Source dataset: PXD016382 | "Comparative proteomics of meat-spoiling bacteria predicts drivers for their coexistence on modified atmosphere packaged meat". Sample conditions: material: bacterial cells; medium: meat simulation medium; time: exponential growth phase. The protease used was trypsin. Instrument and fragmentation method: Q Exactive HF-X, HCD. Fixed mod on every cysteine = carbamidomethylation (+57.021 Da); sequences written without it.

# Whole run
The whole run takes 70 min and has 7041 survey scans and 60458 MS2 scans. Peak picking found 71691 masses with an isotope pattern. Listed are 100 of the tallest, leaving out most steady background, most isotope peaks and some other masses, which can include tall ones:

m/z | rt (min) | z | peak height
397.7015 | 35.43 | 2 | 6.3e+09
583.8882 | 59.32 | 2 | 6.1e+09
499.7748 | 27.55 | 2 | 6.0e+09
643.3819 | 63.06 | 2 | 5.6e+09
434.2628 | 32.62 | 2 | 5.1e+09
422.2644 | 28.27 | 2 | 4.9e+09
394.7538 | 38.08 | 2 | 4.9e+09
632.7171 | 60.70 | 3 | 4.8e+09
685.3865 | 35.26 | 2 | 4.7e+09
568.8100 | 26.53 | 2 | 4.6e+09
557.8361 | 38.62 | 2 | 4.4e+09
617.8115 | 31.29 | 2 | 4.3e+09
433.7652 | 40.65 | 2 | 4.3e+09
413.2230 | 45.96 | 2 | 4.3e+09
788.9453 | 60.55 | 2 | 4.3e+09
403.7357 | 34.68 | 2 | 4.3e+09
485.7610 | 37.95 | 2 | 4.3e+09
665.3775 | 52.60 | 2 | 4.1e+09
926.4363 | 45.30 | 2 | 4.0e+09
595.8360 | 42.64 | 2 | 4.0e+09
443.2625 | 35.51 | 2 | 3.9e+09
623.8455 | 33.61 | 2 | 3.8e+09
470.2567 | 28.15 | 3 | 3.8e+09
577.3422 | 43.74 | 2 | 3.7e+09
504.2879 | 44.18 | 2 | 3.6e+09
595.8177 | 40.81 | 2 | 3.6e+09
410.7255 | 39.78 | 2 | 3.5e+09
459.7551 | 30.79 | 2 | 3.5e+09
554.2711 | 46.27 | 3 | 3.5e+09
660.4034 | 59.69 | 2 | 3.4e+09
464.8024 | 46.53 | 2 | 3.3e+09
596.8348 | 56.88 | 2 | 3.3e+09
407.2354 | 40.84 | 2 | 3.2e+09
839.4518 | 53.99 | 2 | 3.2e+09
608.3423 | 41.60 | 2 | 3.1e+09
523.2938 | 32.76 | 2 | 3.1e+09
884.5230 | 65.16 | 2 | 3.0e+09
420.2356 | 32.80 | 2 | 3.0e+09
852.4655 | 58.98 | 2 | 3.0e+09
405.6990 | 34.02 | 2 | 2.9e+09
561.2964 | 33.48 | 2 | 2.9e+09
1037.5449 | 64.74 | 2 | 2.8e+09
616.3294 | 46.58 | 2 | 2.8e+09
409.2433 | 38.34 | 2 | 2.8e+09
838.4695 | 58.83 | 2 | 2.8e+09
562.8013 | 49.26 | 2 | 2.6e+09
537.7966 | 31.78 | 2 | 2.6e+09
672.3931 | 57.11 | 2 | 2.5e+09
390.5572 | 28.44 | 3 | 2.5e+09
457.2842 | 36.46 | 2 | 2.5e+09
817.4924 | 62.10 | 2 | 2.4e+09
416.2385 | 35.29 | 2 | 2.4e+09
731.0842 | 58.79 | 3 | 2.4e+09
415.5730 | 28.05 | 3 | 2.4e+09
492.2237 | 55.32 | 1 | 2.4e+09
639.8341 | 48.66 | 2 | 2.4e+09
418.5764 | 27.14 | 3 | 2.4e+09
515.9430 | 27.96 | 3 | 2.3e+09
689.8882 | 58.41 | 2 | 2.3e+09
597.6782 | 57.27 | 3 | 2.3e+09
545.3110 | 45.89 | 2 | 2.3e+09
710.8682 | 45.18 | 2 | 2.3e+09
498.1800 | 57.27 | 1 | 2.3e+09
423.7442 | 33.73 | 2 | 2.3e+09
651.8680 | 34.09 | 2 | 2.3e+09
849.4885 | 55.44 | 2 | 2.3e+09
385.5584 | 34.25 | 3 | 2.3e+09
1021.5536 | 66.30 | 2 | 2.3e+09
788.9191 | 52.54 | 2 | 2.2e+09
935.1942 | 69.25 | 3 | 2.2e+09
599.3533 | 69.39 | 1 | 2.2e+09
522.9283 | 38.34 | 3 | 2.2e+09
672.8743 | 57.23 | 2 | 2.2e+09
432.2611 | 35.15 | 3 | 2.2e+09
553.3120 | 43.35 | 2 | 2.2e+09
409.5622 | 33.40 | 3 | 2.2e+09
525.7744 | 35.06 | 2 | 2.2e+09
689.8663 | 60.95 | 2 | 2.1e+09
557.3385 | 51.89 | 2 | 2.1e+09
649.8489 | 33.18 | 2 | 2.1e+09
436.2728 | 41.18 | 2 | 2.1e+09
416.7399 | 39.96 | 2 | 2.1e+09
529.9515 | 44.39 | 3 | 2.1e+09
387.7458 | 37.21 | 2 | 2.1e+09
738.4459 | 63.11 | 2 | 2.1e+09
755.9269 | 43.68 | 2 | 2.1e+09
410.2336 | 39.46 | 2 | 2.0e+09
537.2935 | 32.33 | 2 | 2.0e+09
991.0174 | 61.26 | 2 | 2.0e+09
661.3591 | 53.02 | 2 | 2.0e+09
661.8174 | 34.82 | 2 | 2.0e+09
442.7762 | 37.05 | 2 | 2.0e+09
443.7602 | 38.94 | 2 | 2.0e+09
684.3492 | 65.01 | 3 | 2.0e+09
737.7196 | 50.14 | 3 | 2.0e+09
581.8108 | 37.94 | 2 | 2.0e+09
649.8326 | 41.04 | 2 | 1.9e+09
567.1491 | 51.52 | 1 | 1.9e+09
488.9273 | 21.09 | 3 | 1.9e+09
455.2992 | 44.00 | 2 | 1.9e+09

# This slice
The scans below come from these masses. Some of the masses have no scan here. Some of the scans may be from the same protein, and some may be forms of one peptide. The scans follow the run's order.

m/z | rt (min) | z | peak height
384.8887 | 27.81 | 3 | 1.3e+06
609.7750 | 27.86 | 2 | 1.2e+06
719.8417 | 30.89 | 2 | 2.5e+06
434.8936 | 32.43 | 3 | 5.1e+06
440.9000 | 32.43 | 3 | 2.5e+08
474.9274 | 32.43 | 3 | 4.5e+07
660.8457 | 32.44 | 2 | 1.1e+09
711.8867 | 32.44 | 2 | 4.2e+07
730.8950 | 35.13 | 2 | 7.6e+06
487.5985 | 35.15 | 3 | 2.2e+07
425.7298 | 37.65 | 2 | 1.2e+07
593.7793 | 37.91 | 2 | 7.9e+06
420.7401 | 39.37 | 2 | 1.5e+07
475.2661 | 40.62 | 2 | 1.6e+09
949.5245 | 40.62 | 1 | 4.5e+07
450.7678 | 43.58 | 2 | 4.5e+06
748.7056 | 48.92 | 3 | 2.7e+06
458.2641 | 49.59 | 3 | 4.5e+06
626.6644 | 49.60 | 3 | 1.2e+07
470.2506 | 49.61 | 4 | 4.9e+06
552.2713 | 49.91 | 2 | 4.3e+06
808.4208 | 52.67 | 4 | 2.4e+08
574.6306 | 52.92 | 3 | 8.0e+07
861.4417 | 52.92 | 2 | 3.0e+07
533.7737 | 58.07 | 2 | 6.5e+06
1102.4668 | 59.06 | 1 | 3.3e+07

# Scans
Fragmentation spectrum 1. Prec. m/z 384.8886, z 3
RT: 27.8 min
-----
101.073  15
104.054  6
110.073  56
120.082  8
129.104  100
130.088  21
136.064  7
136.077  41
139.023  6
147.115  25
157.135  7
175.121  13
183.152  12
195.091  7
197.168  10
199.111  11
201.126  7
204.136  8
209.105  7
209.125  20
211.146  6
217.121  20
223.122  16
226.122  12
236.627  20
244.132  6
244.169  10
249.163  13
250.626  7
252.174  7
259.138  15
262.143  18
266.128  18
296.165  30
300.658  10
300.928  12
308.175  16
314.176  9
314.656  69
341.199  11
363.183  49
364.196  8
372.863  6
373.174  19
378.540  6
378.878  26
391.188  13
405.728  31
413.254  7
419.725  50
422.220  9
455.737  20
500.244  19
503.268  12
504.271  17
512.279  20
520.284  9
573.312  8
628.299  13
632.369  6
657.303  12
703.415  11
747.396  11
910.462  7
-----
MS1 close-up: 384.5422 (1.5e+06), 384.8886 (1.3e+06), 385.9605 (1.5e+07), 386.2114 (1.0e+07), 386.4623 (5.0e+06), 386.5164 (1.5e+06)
Peptide matches:
* KLYDKIEDK via the M+1 peak (confidence 99%)
Source protein: GDSL family lipase (CNY62_10920, A0A1D2LG77)
Explained peaks: 147.12 -> y1, 262.14 -> y2, 391.19 -> y3, 504.27 -> y4, 632.37 -> y5, 747.40 -> y6, 910.46 -> y7, 455.74 -> y7^2, 512.28 -> y8^2, 520.28 -> b4, 503.27 -> b8^2, 129.10 -> y1-18, 130.09 -> y1-17, 244.13 -> y2-18, 373.17 -> y3-18, 308.18 -> y5-17^2, 378.88 -> parent-17^3, 136.08 -> Imm-Y

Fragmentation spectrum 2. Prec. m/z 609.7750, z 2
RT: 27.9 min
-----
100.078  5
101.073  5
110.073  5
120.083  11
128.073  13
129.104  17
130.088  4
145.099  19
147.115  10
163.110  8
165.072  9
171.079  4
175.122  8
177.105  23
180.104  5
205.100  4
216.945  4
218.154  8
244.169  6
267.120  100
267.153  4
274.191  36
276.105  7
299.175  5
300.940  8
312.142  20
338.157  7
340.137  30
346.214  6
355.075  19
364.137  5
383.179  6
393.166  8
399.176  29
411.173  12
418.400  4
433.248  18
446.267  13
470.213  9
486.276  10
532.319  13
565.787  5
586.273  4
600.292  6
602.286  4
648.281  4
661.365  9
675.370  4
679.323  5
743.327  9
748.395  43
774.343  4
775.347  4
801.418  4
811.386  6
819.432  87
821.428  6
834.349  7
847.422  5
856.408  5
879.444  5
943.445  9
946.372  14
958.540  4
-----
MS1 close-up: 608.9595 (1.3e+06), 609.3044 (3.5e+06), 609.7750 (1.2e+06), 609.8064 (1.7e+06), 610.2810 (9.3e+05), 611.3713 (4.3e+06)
Peptide matches:
* M(+15.99)QSIGM(+15.99)NSYR (confidence 90%)
Source protein: Glycoside hydrolase family 1 protein (CNY62_08035, A0A1D2KCZ2)
Explained peaks: 175.12 -> y1, 743.33 -> y6, 856.41 -> y7, 943.45 -> y8, 276.11 -> b2, 679.32 -> y6-64, 879.44 -> y8-64, 101.07 -> Imm-Q

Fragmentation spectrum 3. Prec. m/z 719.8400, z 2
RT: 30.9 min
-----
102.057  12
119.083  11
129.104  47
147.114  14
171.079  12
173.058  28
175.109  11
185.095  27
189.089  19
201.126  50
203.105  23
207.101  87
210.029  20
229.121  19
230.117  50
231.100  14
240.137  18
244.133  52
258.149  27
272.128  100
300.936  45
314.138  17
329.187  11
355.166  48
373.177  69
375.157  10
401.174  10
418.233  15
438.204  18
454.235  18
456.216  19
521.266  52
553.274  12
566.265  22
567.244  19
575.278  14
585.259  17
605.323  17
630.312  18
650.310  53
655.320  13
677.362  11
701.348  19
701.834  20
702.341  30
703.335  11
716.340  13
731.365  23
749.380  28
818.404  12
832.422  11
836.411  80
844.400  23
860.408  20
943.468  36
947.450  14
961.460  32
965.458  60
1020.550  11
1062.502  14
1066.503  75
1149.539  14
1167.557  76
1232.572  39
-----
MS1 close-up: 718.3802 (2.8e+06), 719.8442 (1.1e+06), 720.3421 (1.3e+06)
Peptide matches:
* DGVTTESVEKGETS (confidence 99%)
Source protein: ATP phosphoribosyltransferase regulatory subunit (hisZ, A0A2X0QJT4)
Explained peaks: 207.10 -> y2, 521.27 -> y5, 650.31 -> y6, 749.38 -> y7, 836.41 -> y8, 965.46 -> y9, 1066.50 -> y10, 1167.56 -> y11, 173.06 -> b2, 272.13 -> b3, 373.18 -> b4, 1232.57 -> b12, 189.09 -> y2-18, 375.16 -> y4-18, 731.37 -> y7-18, 818.40 -> y8-18, 947.45 -> y9-18, 1149.54 -> y11-18, 575.28 -> y11-18^2, 355.17 -> b4-18, 456.22 -> b5-18, 585.26 -> b6-18, 244.13 -> a3, 175.11 -> int. TT-28, 185.10 -> int. TT-18, 201.13 -> int. VT, 203.11 -> int. TT, 229.12 -> int. VE, 231.10 -> int. TE, 240.14 -> int. EK-18, 258.15 -> int. EK, 102.06 -> Imm-E

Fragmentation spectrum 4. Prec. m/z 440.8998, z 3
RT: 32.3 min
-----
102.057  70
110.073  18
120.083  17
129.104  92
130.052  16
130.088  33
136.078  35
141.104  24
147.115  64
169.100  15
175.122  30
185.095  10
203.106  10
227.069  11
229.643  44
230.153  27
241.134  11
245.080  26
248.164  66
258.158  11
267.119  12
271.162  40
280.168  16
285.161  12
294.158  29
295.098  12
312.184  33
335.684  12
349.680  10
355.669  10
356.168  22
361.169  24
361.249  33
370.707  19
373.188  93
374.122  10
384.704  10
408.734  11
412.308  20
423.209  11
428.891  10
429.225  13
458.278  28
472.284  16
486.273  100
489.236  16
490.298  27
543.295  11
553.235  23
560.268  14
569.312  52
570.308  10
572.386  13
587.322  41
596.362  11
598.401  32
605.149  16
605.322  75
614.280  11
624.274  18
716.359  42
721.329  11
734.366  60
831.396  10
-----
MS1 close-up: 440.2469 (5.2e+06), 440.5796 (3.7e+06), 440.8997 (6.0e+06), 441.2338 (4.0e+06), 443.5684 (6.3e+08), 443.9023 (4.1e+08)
Peptide matches:
* TRDLTEDELTK (confidence 99%)
Source protein: Small ribosomal subunit protein uS13 (rpsM, A0A1D2JVK1)
Explained peaks: 147.12 -> y1, 248.16 -> y2, 361.25 -> y3, 490.30 -> y4, 605.32 -> y5, 734.37 -> y6, 258.16 -> b2, 373.19 -> b3, 486.27 -> b4, 587.32 -> b5, 831.40 -> b7, 129.10 -> y1-18, 130.09 -> y1-17, 230.15 -> y2-18, 472.28 -> y4-18, 294.16 -> y5-18^2, 241.13 -> b2-17, 569.31 -> b5-18, 285.16 -> b5-18^2, 349.68 -> b6-18^2, 458.28 -> a4, 227.07 -> int. ED-18, 245.08 -> int. ED, 374.12 -> int. EDE, 102.06 -> Imm-E
Further peaks fit a co-eluting peptide: KVVISAPASGDM(+15.99)K, 3+, precursor 440.25. Ions: 553.24 -> y5, 598.40 -> b6, 624.27 -> y6, 721.33 -> y7

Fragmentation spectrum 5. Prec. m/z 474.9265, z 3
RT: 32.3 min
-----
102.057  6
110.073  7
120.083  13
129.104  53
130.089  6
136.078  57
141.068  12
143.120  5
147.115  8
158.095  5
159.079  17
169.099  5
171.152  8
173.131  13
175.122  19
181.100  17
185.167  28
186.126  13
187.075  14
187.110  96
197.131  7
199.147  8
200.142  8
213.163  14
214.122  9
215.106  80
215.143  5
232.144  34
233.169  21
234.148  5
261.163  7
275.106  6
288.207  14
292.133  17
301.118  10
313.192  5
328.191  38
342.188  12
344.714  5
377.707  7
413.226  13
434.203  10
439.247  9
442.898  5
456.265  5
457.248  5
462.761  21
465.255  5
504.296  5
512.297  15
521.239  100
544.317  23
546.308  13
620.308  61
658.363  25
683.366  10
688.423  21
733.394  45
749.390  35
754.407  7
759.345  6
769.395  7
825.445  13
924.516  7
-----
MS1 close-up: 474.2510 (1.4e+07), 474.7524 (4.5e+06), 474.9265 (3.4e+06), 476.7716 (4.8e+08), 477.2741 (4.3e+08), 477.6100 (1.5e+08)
Peptide matches:
* GENVVVAAHGNSLR (confidence 99%)
Source protein: 2,3-bisphosphoglycerate-dependent phosphoglycerate mutase (gpmA, A0A1D2LKI9)
Explained peaks: 175.12 -> y1, 288.21 -> y2, 546.31 -> y5, 683.37 -> y6, 342.19 -> y6^2, 754.41 -> y7, 377.71 -> y7^2, 825.45 -> y8, 413.23 -> y8^2, 924.52 -> y9, 462.76 -> y9^2, 512.30 -> y10^2, 187.08 -> b2, 301.12 -> b3, 158.10 -> y1-17, 159.08 -> a2, 102.06 -> Imm-E, 110.07 -> Imm-H
Further peaks fit a co-eluting peptide: DVLVSSDGR, 2+, precursor 474.25. Ions: 215.11 -> b2, 232.14 -> y2, 328.19 -> b3, 434.20 -> y4, 521.24 -> y5, 620.31 -> y6, 733.39 -> y7

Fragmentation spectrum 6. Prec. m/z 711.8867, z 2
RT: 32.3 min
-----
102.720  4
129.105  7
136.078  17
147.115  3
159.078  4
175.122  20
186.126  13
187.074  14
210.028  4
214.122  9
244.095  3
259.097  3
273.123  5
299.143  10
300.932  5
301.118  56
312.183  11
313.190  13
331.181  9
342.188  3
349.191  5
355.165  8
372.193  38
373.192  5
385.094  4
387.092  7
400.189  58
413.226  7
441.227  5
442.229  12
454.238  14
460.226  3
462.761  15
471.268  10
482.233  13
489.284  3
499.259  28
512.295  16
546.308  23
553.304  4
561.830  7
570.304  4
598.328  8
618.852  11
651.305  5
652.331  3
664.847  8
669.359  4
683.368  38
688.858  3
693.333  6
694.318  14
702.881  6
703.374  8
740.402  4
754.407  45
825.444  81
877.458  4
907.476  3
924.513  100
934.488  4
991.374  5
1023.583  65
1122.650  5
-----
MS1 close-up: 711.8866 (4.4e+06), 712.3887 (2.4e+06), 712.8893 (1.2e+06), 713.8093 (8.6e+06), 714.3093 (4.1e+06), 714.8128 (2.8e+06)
The same neutral mass as scan 5, at another charge and at about the same time. Recurring here: scan 5's y5, y6, y7, y8, y8^2, y9, y9^2 and y10^2.
Peptide matches:
* GENVVVAAHGNSLR (confidence 99%)
Source protein: 2,3-bisphosphoglycerate-dependent phosphoglycerate mutase (gpmA, A0A1D2LKI9)
Explained peaks: 175.12 -> y1, 489.28 -> y4, 546.31 -> y5, 683.37 -> y6, 754.41 -> y7, 825.44 -> y8, 413.23 -> y8^2, 924.51 -> y9, 462.76 -> y9^2, 1023.58 -> y10, 512.30 -> y10^2, 1122.65 -> y11, 561.83 -> y11^2, 618.85 -> y12^2, 187.07 -> b2, 301.12 -> b3, 400.19 -> b4, 499.26 -> b5, 598.33 -> b6, 740.40 -> b8, 877.46 -> b9, 934.49 -> b10, 482.23 -> b5-17, 159.08 -> a2, 273.12 -> a3, 372.19 -> a4, 702.88 -> parent-18^2, 703.37 -> parent-17^2, 186.13 -> int. NV-28, 214.12 -> int. NV, 244.10 -> int. EN, 313.19 -> int. NVV

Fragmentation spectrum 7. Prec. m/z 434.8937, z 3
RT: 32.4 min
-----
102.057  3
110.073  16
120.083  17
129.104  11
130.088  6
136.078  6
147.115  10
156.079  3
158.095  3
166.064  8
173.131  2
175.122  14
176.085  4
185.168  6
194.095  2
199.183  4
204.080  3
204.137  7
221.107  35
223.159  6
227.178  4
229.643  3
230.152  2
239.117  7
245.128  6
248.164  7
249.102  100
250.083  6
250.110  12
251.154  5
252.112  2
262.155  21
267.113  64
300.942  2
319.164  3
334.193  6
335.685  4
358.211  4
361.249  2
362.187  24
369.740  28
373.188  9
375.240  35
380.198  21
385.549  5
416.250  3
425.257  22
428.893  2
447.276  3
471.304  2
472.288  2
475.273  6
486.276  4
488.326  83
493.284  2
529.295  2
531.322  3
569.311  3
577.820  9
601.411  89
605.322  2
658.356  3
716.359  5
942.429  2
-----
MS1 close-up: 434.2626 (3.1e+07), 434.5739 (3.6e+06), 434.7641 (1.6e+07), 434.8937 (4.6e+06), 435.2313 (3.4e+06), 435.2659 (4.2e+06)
Peptide matches:
* TRDLT(-18.01)EDELTK (confidence 25%)
* TRDLTE(-18.01)DELTK (confidence 15%)
* another sequence or form (confidence 60%)
Source protein: Small ribosomal subunit protein uS13 (rpsM, A0A1D2JVK1), if the peptide is right
Explained peaks (top candidate): 147.12 -> y1, 248.16 -> y2, 361.25 -> y3, 605.32 -> y5, 373.19 -> b3, 486.28 -> b4, 569.31 -> b5, 942.43 -> b8, 129.10 -> y1-18, 130.09 -> y1-17, 230.15 -> y2-18, 472.29 -> y4-18, 716.36 -> y6-18, 428.89 -> parent-18^3, 102.06 -> Imm-E

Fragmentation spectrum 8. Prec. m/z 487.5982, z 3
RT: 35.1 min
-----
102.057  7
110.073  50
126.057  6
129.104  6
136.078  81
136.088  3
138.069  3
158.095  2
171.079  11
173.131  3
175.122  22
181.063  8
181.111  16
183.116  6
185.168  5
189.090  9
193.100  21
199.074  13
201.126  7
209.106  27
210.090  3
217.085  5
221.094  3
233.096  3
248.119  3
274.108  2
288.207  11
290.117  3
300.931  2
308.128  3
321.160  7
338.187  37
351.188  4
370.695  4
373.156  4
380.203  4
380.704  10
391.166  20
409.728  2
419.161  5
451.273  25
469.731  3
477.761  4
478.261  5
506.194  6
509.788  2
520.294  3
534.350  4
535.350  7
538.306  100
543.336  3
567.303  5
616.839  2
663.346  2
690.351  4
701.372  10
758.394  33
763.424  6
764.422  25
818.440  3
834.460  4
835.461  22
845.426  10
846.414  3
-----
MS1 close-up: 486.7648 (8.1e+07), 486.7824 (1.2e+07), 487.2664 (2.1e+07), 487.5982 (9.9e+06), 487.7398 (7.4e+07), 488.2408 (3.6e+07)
Peptide matches:
* EVVDTVKTEGDLR (confidence 90%)
Source protein: Small ribosomal subunit protein uS13 (rpsM, A0A1D2JVK1)
Explained peaks: 175.12 -> y1, 288.21 -> y2, 690.35 -> y6, 818.44 -> y7, 409.73 -> y7^2, 509.79 -> y9^2, 567.30 -> y10^2, 616.84 -> y11^2, 158.10 -> y1-17, 102.06 -> a1, 201.13 -> a2

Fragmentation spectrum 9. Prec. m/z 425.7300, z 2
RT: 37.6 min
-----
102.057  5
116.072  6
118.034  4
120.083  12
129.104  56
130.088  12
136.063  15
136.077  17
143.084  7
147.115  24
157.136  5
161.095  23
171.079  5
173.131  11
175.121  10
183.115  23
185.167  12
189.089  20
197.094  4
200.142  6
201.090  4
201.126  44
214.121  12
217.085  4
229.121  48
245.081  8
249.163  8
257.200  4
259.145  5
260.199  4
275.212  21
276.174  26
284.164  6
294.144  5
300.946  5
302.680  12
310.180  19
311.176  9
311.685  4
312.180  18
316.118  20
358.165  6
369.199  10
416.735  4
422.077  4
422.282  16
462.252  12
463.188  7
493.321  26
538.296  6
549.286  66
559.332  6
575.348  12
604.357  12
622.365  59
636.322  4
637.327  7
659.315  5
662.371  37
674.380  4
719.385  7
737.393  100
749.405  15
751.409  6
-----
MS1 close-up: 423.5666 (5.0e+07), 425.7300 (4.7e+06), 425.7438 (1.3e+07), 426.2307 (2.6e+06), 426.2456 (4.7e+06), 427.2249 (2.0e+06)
Peptide matches:
* TSISWTR (confidence 99%)
Source protein: Glycoside hydrolase family 1 protein (CNY62_08035, A0A1D2KCZ2)
Explained peaks: 175.12 -> y1, 462.25 -> y3, 549.29 -> y4, 662.37 -> y5, 749.41 -> y6, 189.09 -> b2, 259.15 -> y2-17, 171.08 -> b2-18, 284.16 -> b3-18, 161.10 -> a2

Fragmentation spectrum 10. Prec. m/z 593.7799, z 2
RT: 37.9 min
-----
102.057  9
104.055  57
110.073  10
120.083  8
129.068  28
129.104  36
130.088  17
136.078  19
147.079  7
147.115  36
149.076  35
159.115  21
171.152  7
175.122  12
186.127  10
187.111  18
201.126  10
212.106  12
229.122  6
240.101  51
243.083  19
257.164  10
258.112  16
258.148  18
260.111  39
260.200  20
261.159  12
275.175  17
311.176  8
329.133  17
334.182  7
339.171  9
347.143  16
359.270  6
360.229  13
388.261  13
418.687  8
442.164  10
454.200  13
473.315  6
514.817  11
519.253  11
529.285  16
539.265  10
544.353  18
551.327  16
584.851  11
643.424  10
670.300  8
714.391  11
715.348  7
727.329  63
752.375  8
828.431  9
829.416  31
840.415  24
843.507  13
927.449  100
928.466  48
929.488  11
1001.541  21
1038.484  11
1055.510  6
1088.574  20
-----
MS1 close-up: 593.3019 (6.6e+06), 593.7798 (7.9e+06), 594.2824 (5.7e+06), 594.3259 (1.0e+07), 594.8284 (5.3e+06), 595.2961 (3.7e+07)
Peptide matches:
* MQSIGMNSYR (confidence 99%)
Source protein: Glycoside hydrolase family 1 protein (CNY62_08035, A0A1D2KCZ2)
Explained peaks: 175.12 -> y1, 539.27 -> y4, 727.33 -> y6, 840.42 -> y7, 927.45 -> y8, 1055.51 -> y9, 260.11 -> b2, 347.14 -> b3, 1038.48 -> y9-17, 519.25 -> y9-18^2, 243.08 -> b2-17, 329.13 -> b3-18, 258.15 -> int. SIG, 104.06 -> Imm-M, 136.08 -> Imm-Y
Further peaks fit a co-eluting peptide: VSGDDAVAIVNK, 2+, precursor 594.33. Ions: 147.12 -> y1, 187.11 -> b2, 261.16 -> y2, 360.23 -> y3, 473.32 -> y4, 544.35 -> y5, 643.42 -> y6, 1001.54 -> y10, 1088.57 -> y11

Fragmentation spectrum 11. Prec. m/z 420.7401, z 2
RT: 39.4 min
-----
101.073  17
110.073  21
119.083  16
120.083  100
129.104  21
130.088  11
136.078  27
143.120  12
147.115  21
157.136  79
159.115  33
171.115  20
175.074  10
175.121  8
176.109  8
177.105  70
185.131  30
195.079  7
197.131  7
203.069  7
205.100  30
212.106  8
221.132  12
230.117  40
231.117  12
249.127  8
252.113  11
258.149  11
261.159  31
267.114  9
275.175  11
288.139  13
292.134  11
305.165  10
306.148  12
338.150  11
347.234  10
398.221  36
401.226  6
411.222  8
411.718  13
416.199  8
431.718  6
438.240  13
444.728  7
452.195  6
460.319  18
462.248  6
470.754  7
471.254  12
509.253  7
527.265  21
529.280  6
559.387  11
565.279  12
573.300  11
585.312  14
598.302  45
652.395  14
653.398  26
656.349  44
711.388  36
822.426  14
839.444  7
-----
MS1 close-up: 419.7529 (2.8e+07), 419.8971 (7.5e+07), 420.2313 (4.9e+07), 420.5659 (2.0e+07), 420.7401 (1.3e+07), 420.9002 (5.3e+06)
Peptide matches:
* ALAFYQK (confidence 99%)
Source protein: N-acetyltransferase (CNY62_03670, A0A291BWS8)
Explained peaks: 147.12 -> y1, 275.18 -> y2, 438.24 -> y3, 585.31 -> y4, 656.35 -> y5, 185.13 -> b2, 129.10 -> y1-18, 130.09 -> y1-17, 258.15 -> y2-17, 157.14 -> a2, 101.07 -> Imm-Q, 120.08 -> Imm-F, 136.08 -> Imm-Y
Further peaks fit a co-eluting peptide: IGFTQLAEHNK, 3+, precursor 419.90. Ions: 171.12 -> b2, 261.16 -> y2, 398.22 -> y3, 527.27 -> y4, 598.30 -> y5, 711.39 -> y6, 839.44 -> y7

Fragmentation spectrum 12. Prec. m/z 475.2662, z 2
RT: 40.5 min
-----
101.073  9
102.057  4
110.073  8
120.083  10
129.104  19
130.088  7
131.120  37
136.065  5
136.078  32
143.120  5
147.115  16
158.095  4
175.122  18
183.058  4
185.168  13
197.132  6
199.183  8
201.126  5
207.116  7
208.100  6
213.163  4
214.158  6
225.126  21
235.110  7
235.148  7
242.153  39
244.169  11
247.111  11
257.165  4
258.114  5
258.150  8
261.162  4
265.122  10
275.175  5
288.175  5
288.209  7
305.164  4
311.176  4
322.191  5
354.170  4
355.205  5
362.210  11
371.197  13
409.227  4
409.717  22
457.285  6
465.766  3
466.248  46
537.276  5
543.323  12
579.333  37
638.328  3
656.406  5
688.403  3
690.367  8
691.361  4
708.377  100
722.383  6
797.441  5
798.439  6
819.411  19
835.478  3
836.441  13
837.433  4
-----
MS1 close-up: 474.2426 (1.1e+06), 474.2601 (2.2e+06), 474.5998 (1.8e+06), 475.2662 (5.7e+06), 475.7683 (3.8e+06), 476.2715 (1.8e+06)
Peptide matches:
* LQEIGSFR (confidence 99%)
Source protein: Small ribosomal subunit protein uS13 (rpsM, A0A1D2JVK1)
Explained peaks: 175.12 -> y1, 322.19 -> y2, 409.23 -> y3, 466.25 -> y4, 579.33 -> y5, 708.38 -> y6, 836.44 -> y7, 242.15 -> b2, 371.20 -> b3, 158.10 -> y1-17, 305.16 -> y2-17, 690.37 -> y6-18, 819.41 -> y7-17, 409.72 -> y7-18^2, 225.13 -> b2-17, 354.17 -> b3-17, 214.16 -> a2, 207.12 -> int. SF-28, 235.11 -> int. SF, 258.11 -> int. QE, 258.15 -> int. IGS, 101.07 -> Imm-Q, 102.06 -> Imm-E, 120.08 -> Imm-F

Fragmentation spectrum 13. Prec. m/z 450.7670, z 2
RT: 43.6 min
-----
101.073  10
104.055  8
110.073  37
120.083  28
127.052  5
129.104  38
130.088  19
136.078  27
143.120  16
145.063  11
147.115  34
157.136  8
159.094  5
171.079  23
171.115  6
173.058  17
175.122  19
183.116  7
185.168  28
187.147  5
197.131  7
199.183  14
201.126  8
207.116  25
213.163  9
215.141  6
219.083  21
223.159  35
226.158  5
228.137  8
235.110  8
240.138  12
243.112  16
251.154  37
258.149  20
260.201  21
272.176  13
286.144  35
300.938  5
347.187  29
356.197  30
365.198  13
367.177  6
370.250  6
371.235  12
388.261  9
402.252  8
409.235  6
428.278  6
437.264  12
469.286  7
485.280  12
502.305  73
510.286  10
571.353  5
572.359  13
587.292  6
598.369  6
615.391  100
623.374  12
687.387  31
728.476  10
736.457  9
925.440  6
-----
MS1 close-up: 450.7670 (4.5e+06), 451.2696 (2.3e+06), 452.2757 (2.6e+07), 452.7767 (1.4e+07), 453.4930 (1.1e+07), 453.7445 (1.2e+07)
Peptide matches:
* DGLINQLK (confidence 99%)
Source protein: Putative integral inner membrane protein (BTBSAS_70063, A0A2X0PVC3)
Explained peaks: 147.12 -> y1, 260.20 -> y2, 388.26 -> y3, 502.31 -> y4, 615.39 -> y5, 728.48 -> y6, 173.06 -> b2, 286.14 -> b3, 129.10 -> y1-18, 130.09 -> y1-17, 370.25 -> y3-18, 371.24 -> y3-17, 485.28 -> y4-17, 598.37 -> y5-17, 145.06 -> a2, 258.15 -> a3, 356.20 -> int. INQ, 469.29 -> int. LINQ, 101.07 -> Imm-Q

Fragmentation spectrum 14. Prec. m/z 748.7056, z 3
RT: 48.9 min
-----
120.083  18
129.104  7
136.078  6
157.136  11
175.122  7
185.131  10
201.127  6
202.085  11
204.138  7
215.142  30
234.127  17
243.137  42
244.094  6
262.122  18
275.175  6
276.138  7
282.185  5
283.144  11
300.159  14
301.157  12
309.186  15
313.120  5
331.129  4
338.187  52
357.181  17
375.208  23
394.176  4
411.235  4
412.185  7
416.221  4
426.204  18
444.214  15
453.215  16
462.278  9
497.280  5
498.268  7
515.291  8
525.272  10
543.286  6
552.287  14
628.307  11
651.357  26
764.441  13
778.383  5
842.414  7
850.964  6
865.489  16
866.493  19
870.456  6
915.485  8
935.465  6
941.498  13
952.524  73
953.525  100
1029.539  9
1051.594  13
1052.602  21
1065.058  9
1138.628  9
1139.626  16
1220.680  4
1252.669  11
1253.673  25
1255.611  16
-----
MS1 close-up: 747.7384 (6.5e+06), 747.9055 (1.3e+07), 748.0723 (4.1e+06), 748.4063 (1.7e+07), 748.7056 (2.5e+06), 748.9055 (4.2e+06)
Peptide matches:
* NFLWGAAASAPQTEGHSLSN(+0.98)GK (confidence 65%)
* another sequence or form (confidence 35%)
Source protein: Glycoside hydrolase family 1 protein (CNY62_08035, A0A1D2KCZ2), if the peptide is right
Explained peaks: 204.14 -> y2, 1255.61 -> y12, 628.31 -> y12^2, 778.38 -> y16^2, 842.41 -> y18^2, 262.12 -> b2, 375.21 -> b3, 129.10 -> y1-18, 301.16 -> y3-18, 234.13 -> a2, 120.08 -> Imm-F

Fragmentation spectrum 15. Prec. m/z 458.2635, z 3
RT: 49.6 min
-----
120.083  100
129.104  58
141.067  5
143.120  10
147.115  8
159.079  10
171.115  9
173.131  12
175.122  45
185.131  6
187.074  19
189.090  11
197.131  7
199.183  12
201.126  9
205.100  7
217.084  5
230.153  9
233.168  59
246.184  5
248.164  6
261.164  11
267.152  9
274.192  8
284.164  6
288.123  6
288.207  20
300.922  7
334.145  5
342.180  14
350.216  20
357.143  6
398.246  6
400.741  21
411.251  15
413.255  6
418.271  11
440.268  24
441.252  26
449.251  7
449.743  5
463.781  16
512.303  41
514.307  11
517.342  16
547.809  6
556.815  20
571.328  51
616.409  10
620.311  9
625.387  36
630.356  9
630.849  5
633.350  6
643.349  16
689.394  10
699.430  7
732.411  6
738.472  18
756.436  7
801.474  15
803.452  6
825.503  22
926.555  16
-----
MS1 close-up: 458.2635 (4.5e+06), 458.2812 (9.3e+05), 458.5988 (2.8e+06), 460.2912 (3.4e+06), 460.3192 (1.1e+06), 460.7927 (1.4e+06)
Peptide matches:
* LFGETSLLTHVR (confidence 99%)
Source protein: ATP phosphoribosyltransferase regulatory subunit (hisZ, A0A2X0QJT4)
Explained peaks: 175.12 -> y1, 274.19 -> y2, 411.25 -> y3, 512.30 -> y4, 625.39 -> y5, 738.47 -> y6, 825.50 -> y7, 413.26 -> y7^2, 926.56 -> y8, 463.78 -> y8^2, 556.82 -> y10^2, 630.36 -> y11^2, 261.16 -> b2, 547.81 -> y10-18^2, 233.17 -> a2, 159.08 -> int. GE-28, 173.13 -> int. SL-28, 187.07 -> int. GE, 189.09 -> int. TS, 201.13 -> int. SL, 205.10 -> int. FG, 288.12 -> int. GET, 334.15 -> int. FGE, 120.08 -> Imm-F

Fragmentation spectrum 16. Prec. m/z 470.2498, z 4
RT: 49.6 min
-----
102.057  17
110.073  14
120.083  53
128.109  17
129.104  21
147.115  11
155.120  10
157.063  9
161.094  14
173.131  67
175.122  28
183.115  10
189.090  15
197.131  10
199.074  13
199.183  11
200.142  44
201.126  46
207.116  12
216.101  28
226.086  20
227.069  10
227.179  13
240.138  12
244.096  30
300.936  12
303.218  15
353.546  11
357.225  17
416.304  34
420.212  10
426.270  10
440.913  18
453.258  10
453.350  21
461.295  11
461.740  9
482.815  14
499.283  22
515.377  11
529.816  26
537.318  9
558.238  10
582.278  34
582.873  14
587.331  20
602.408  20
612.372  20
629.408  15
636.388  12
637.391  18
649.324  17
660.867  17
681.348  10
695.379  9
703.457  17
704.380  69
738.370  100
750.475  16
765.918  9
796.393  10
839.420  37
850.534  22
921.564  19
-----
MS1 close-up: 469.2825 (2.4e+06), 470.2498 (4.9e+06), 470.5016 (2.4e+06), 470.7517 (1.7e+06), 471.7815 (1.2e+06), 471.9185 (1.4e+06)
Peptide matches:
* NENISFDHAFTSVLKR (confidence 99%)
Source protein: 2,3-bisphosphoglycerate-dependent phosphoglycerate mutase (gpmA, A0A1D2LKI9)
Explained peaks: 175.12 -> y1, 303.22 -> y2, 416.30 -> y3, 515.38 -> y4, 602.41 -> y5, 703.46 -> y6, 850.53 -> y7, 921.56 -> y8, 529.82 -> y9^2, 353.55 -> y9^3, 587.33 -> y10^2, 660.87 -> y11^2, 440.91 -> y11^3, 704.38 -> y12^2, 244.10 -> b2, 200.14 -> y3-17^2, 695.38 -> y12-18^2, 226.09 -> b2-18, 227.07 -> b2-17, 216.10 -> a2, 102.06 -> Imm-E, 110.07 -> Imm-H, 120.08 -> Imm-F
Further peaks fit a co-eluting peptide: RGVWIFGTDASAK, 3+, precursor 469.92. Ions: 147.12 -> y1, 499.28 -> b4, 612.37 -> b5, 649.32 -> y7, 796.39 -> y8

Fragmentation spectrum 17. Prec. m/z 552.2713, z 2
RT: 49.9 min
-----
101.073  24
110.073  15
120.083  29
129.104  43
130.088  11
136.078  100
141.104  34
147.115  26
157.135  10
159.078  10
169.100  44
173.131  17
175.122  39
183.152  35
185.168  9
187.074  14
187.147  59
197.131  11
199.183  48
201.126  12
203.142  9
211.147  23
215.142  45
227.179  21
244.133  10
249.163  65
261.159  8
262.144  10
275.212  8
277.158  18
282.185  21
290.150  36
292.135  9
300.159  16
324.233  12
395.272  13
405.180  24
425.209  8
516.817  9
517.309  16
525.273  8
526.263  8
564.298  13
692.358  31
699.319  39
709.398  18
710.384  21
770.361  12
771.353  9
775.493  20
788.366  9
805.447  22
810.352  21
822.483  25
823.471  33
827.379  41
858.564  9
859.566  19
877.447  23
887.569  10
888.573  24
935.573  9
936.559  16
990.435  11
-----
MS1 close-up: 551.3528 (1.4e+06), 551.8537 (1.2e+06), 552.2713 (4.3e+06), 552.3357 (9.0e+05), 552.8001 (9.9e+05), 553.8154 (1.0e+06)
Peptide matches:
* LYQFFDDR (confidence 99%)
Source protein: ATP phosphoribosyltransferase regulatory subunit (hisZ, A0A2X0QJT4)
Explained peaks: 175.12 -> y1, 290.15 -> y2, 405.18 -> y3, 699.32 -> y5, 827.38 -> y6, 990.44 -> y7, 277.16 -> b2, 810.35 -> y6-17, 249.16 -> a2, 101.07 -> Imm-Q, 120.08 -> Imm-F, 136.08 -> Imm-Y

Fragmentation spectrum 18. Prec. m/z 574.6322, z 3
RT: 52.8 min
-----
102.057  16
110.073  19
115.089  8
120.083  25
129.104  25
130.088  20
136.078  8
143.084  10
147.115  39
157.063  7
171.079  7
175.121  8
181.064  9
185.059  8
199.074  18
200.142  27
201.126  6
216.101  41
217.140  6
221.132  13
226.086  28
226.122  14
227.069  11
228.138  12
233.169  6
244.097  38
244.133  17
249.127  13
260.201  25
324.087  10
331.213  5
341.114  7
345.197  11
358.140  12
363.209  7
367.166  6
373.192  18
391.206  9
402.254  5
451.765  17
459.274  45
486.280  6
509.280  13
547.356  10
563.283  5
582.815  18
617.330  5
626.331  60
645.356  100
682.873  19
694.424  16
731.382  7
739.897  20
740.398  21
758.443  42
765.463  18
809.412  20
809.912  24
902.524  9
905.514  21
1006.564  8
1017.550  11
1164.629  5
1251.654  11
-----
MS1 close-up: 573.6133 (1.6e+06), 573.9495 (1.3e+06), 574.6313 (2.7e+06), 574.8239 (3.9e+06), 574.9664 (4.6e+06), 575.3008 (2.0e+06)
Compared with scan 16, the neutral mass is about 156.10 Da lighter. Recurring here: that scan's b2. Shifted by that mass, divided by the ion's charge: scan 16's y3 to 260.20 (y2 here), y6 to 547.36 (y5 here), y7 to 694.42 (y6 here), y8 to 765.46 (y7 here), y9^2 to 451.77 (y8^2 here).
Peptide matches:
* NENISFDHAFTSVLK (confidence 99%)
Source protein: 2,3-bisphosphoglycerate-dependent phosphoglycerate mutase (gpmA, A0A1D2LKI9)
Explained peaks: 147.12 -> y1, 260.20 -> y2, 547.36 -> y5, 694.42 -> y6, 765.46 -> y7, 902.52 -> y8, 451.77 -> y8^2, 1017.55 -> y9, 509.28 -> y9^2, 1164.63 -> y10, 582.82 -> y10^2, 1251.65 -> y11, 626.33 -> y11^2, 682.87 -> y12^2, 739.90 -> y13^2, 244.10 -> b2, 358.14 -> b3, 129.10 -> y1-18, 130.09 -> y1-17, 617.33 -> y11-18^2, 731.38 -> y13-17^2, 226.09 -> b2-18, 227.07 -> b2-17, 341.11 -> b3-17, 216.10 -> a2, 200.14 -> int. NI-28, 201.13 -> int. IS, 221.13 -> int. FT-28, 228.14 -> int. NI, 249.13 -> int. FT, 102.06 -> Imm-E, 110.07 -> Imm-H, 120.08 -> Imm-F, 740.40 -> y13^2 13C
Further peaks fit a co-eluting peptide: AATFIWGAGVR, 2+, precursor 574.82. Ions: 143.08 -> b2, 175.12 -> y1, 244.13 -> b3, 331.21 -> y3, 391.21 -> b4, 402.25 -> y4, 459.27 -> y5, 645.36 -> y6, 758.44 -> y7, 905.51 -> y8, 1006.56 -> y9

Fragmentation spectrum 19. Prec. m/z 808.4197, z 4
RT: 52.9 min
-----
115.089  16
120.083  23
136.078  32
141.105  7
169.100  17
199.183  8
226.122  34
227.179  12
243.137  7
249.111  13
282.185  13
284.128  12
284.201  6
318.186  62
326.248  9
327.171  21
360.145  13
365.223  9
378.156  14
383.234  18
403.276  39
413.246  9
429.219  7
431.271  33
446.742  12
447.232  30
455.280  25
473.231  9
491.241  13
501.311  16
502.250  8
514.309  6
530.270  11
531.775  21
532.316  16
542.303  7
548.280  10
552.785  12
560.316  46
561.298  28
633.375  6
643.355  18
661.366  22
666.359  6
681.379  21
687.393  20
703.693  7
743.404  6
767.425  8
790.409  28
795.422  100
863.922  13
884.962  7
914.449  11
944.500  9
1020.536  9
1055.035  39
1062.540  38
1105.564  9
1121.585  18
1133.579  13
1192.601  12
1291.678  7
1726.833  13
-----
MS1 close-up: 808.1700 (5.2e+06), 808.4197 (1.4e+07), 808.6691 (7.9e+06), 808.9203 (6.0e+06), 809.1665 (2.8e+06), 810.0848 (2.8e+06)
Peptide matches:
* RVQAPENPQTPALTPADFYAPYDWPEKK via the M+1 peak (confidence 90%)
Source protein: Glycoside hydrolase family 1 protein (CNY62_08035, A0A1D2KCZ2)
Explained peaks: 501.31 -> y4, 687.39 -> y5, 1062.54 -> y8, 531.78 -> y8^2, 1133.58 -> y9, 1726.83 -> y14, 863.92 -> y14^2, 914.45 -> y15^2, 1055.04 -> y18^2, 703.69 -> y18^3, 1105.56 -> y19^2, 455.28 -> b4, 681.38 -> b6, 795.42 -> b7, 446.74 -> b8^2, 1020.54 -> b9, 1121.59 -> b10, 561.30 -> b10^2, 552.79 -> b10-17^2, 743.40 -> b14-18^2, 884.96 -> b17-18^2, 767.43 -> a7, 141.11 -> int. AP-28, 169.10 -> int. AP, 226.12 -> int. PQ, 282.19 -> int. PAL, 284.13 -> int. PAD, 327.17 -> int. PQT, 383.23 -> int. TPAL, 120.08 -> Imm-F, 136.08 -> Imm-Y

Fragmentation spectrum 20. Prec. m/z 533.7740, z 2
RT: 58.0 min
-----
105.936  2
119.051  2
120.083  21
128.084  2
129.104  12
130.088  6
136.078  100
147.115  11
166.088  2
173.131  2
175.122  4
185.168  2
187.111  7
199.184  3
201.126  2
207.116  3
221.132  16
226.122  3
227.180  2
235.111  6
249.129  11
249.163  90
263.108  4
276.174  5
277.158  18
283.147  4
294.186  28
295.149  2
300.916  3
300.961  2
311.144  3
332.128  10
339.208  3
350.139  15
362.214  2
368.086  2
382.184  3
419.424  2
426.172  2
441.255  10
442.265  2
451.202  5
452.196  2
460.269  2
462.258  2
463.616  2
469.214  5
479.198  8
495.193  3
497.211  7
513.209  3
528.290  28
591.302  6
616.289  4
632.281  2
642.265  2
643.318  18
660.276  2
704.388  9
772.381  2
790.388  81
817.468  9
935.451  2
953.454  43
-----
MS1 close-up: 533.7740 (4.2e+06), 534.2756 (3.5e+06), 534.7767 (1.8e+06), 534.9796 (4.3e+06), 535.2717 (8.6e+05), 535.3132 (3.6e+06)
Peptide matches:
* IYFDSFFK (confidence 99%)
Source protein: Uncharacterized protein (CNY62_01375, A0A1D2KSW1)
Explained peaks: 147.12 -> y1, 294.19 -> y2, 441.26 -> y3, 528.29 -> y4, 643.32 -> y5, 790.39 -> y6, 953.45 -> y7, 277.16 -> b2, 129.10 -> y1-18, 130.09 -> y1-17, 276.17 -> y2-18, 772.38 -> y6-18, 935.45 -> y7-18, 249.16 -> a2, 207.12 -> int. SF-28, 235.11 -> int. SF, 263.11 -> int. FD, 283.15 -> int. YF-28, 295.15 -> int. FF, 311.14 -> int. YF, 332.13 -> int. FDS-18, 350.14 -> int. FDS, 382.18 -> int. SFF, 426.17 -> int. YFD, 497.21 -> int. FDSF, 513.21 -> int. YFDS, 120.08 -> Imm-F, 136.08 -> Imm-Y

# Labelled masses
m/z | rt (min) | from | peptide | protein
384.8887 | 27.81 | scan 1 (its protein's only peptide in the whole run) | KLYDKIEDK via the M+1 peak | GDSL family lipase (A0A1D2LG77) (rests on one peptide)
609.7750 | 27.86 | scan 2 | M(+15.99)QSIGM(+15.99)NSYR | Glycoside hydrolase family 1 protein (A0A1D2KCZ2)
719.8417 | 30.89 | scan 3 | DGVTTESVEKGETS | hisZ
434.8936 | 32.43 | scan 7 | TRDLT(-18.01)EDELTK (only a guess) | rpsM, if the peptide is right
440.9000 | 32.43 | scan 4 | TRDLTEDELTK | rpsM
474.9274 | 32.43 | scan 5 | GENVVVAAHGNSLR | gpmA
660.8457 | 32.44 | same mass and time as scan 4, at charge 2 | TRDLTEDELTK | rpsM
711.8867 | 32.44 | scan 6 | GENVVVAAHGNSLR | gpmA
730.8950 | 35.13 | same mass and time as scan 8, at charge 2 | EVVDTVKTEGDLR | rpsM
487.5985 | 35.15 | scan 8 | EVVDTVKTEGDLR | rpsM
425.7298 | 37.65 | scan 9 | TSISWTR | Glycoside hydrolase family 1 protein (A0A1D2KCZ2)
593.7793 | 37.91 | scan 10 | MQSIGMNSYR | Glycoside hydrolase family 1 protein (A0A1D2KCZ2)
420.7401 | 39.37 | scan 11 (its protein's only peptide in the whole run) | ALAFYQK | N-acetyltransferase (A0A291BWS8) (rests on one peptide)
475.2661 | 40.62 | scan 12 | LQEIGSFR | rpsM
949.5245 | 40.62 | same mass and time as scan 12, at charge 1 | LQEIGSFR | rpsM
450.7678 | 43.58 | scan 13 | DGLINQLK | Putative integral inner membrane protein (A0A2X0PVC3)
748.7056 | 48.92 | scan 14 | NFLWGAAASAPQTEGHSLSN(+0.98)GK (uncertain) | Glycoside hydrolase family 1 protein (A0A1D2KCZ2), if the peptide is right
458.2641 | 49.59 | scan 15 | LFGETSLLTHVR | hisZ
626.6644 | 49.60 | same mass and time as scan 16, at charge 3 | NENISFDHAFTSVLKR | gpmA
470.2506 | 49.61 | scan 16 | NENISFDHAFTSVLKR | gpmA
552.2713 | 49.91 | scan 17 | LYQFFDDR | hisZ
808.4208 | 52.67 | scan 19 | RVQAPENPQTPALTPADFYAPYDWPEKK via the M+1 peak | Glycoside hydrolase family 1 protein (A0A1D2KCZ2)
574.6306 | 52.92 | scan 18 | NENISFDHAFTSVLK | gpmA
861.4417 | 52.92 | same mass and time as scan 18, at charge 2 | NENISFDHAFTSVLK | gpmA
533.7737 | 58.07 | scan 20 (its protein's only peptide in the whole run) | IYFDSFFK | Uncharacterized protein (A0A1D2KSW1) (rests on one peptide)
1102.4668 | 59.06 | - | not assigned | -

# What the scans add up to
- Scans 2, 9, 10 and 19: 3 peptides of Glycoside hydrolase family 1 protein (CNY62_08035, A0A1D2KCZ2). These scans cover residues 67-83 and 299-326 of its 459 residues. Scan 14 may belong here too.
- Scans 3, 15 and 17: 3 peptides of ATP phosphoribosyltransferase regulatory subunit (hisZ, A0A2X0QJT4). These scans cover residues 63-70, 213-224 and 381-394 of its 394 residues.
- Scans 4, 8 and 12: 3 peptides of Small ribosomal subunit protein uS13 (rpsM, A0A1D2JVK1). These scans cover residues 45-55, 58-70 and 80-87 of its 121 residues. Scan 7 may belong here too.
- Scans 5, 6, 16 and 18: 3 peptides of 2,3-bisphosphoglycerate-dependent phosphoglycerate mutase (gpmA, A0A1D2LKI9). These scans cover residues 44-59 and 173-186 of its 228 residues.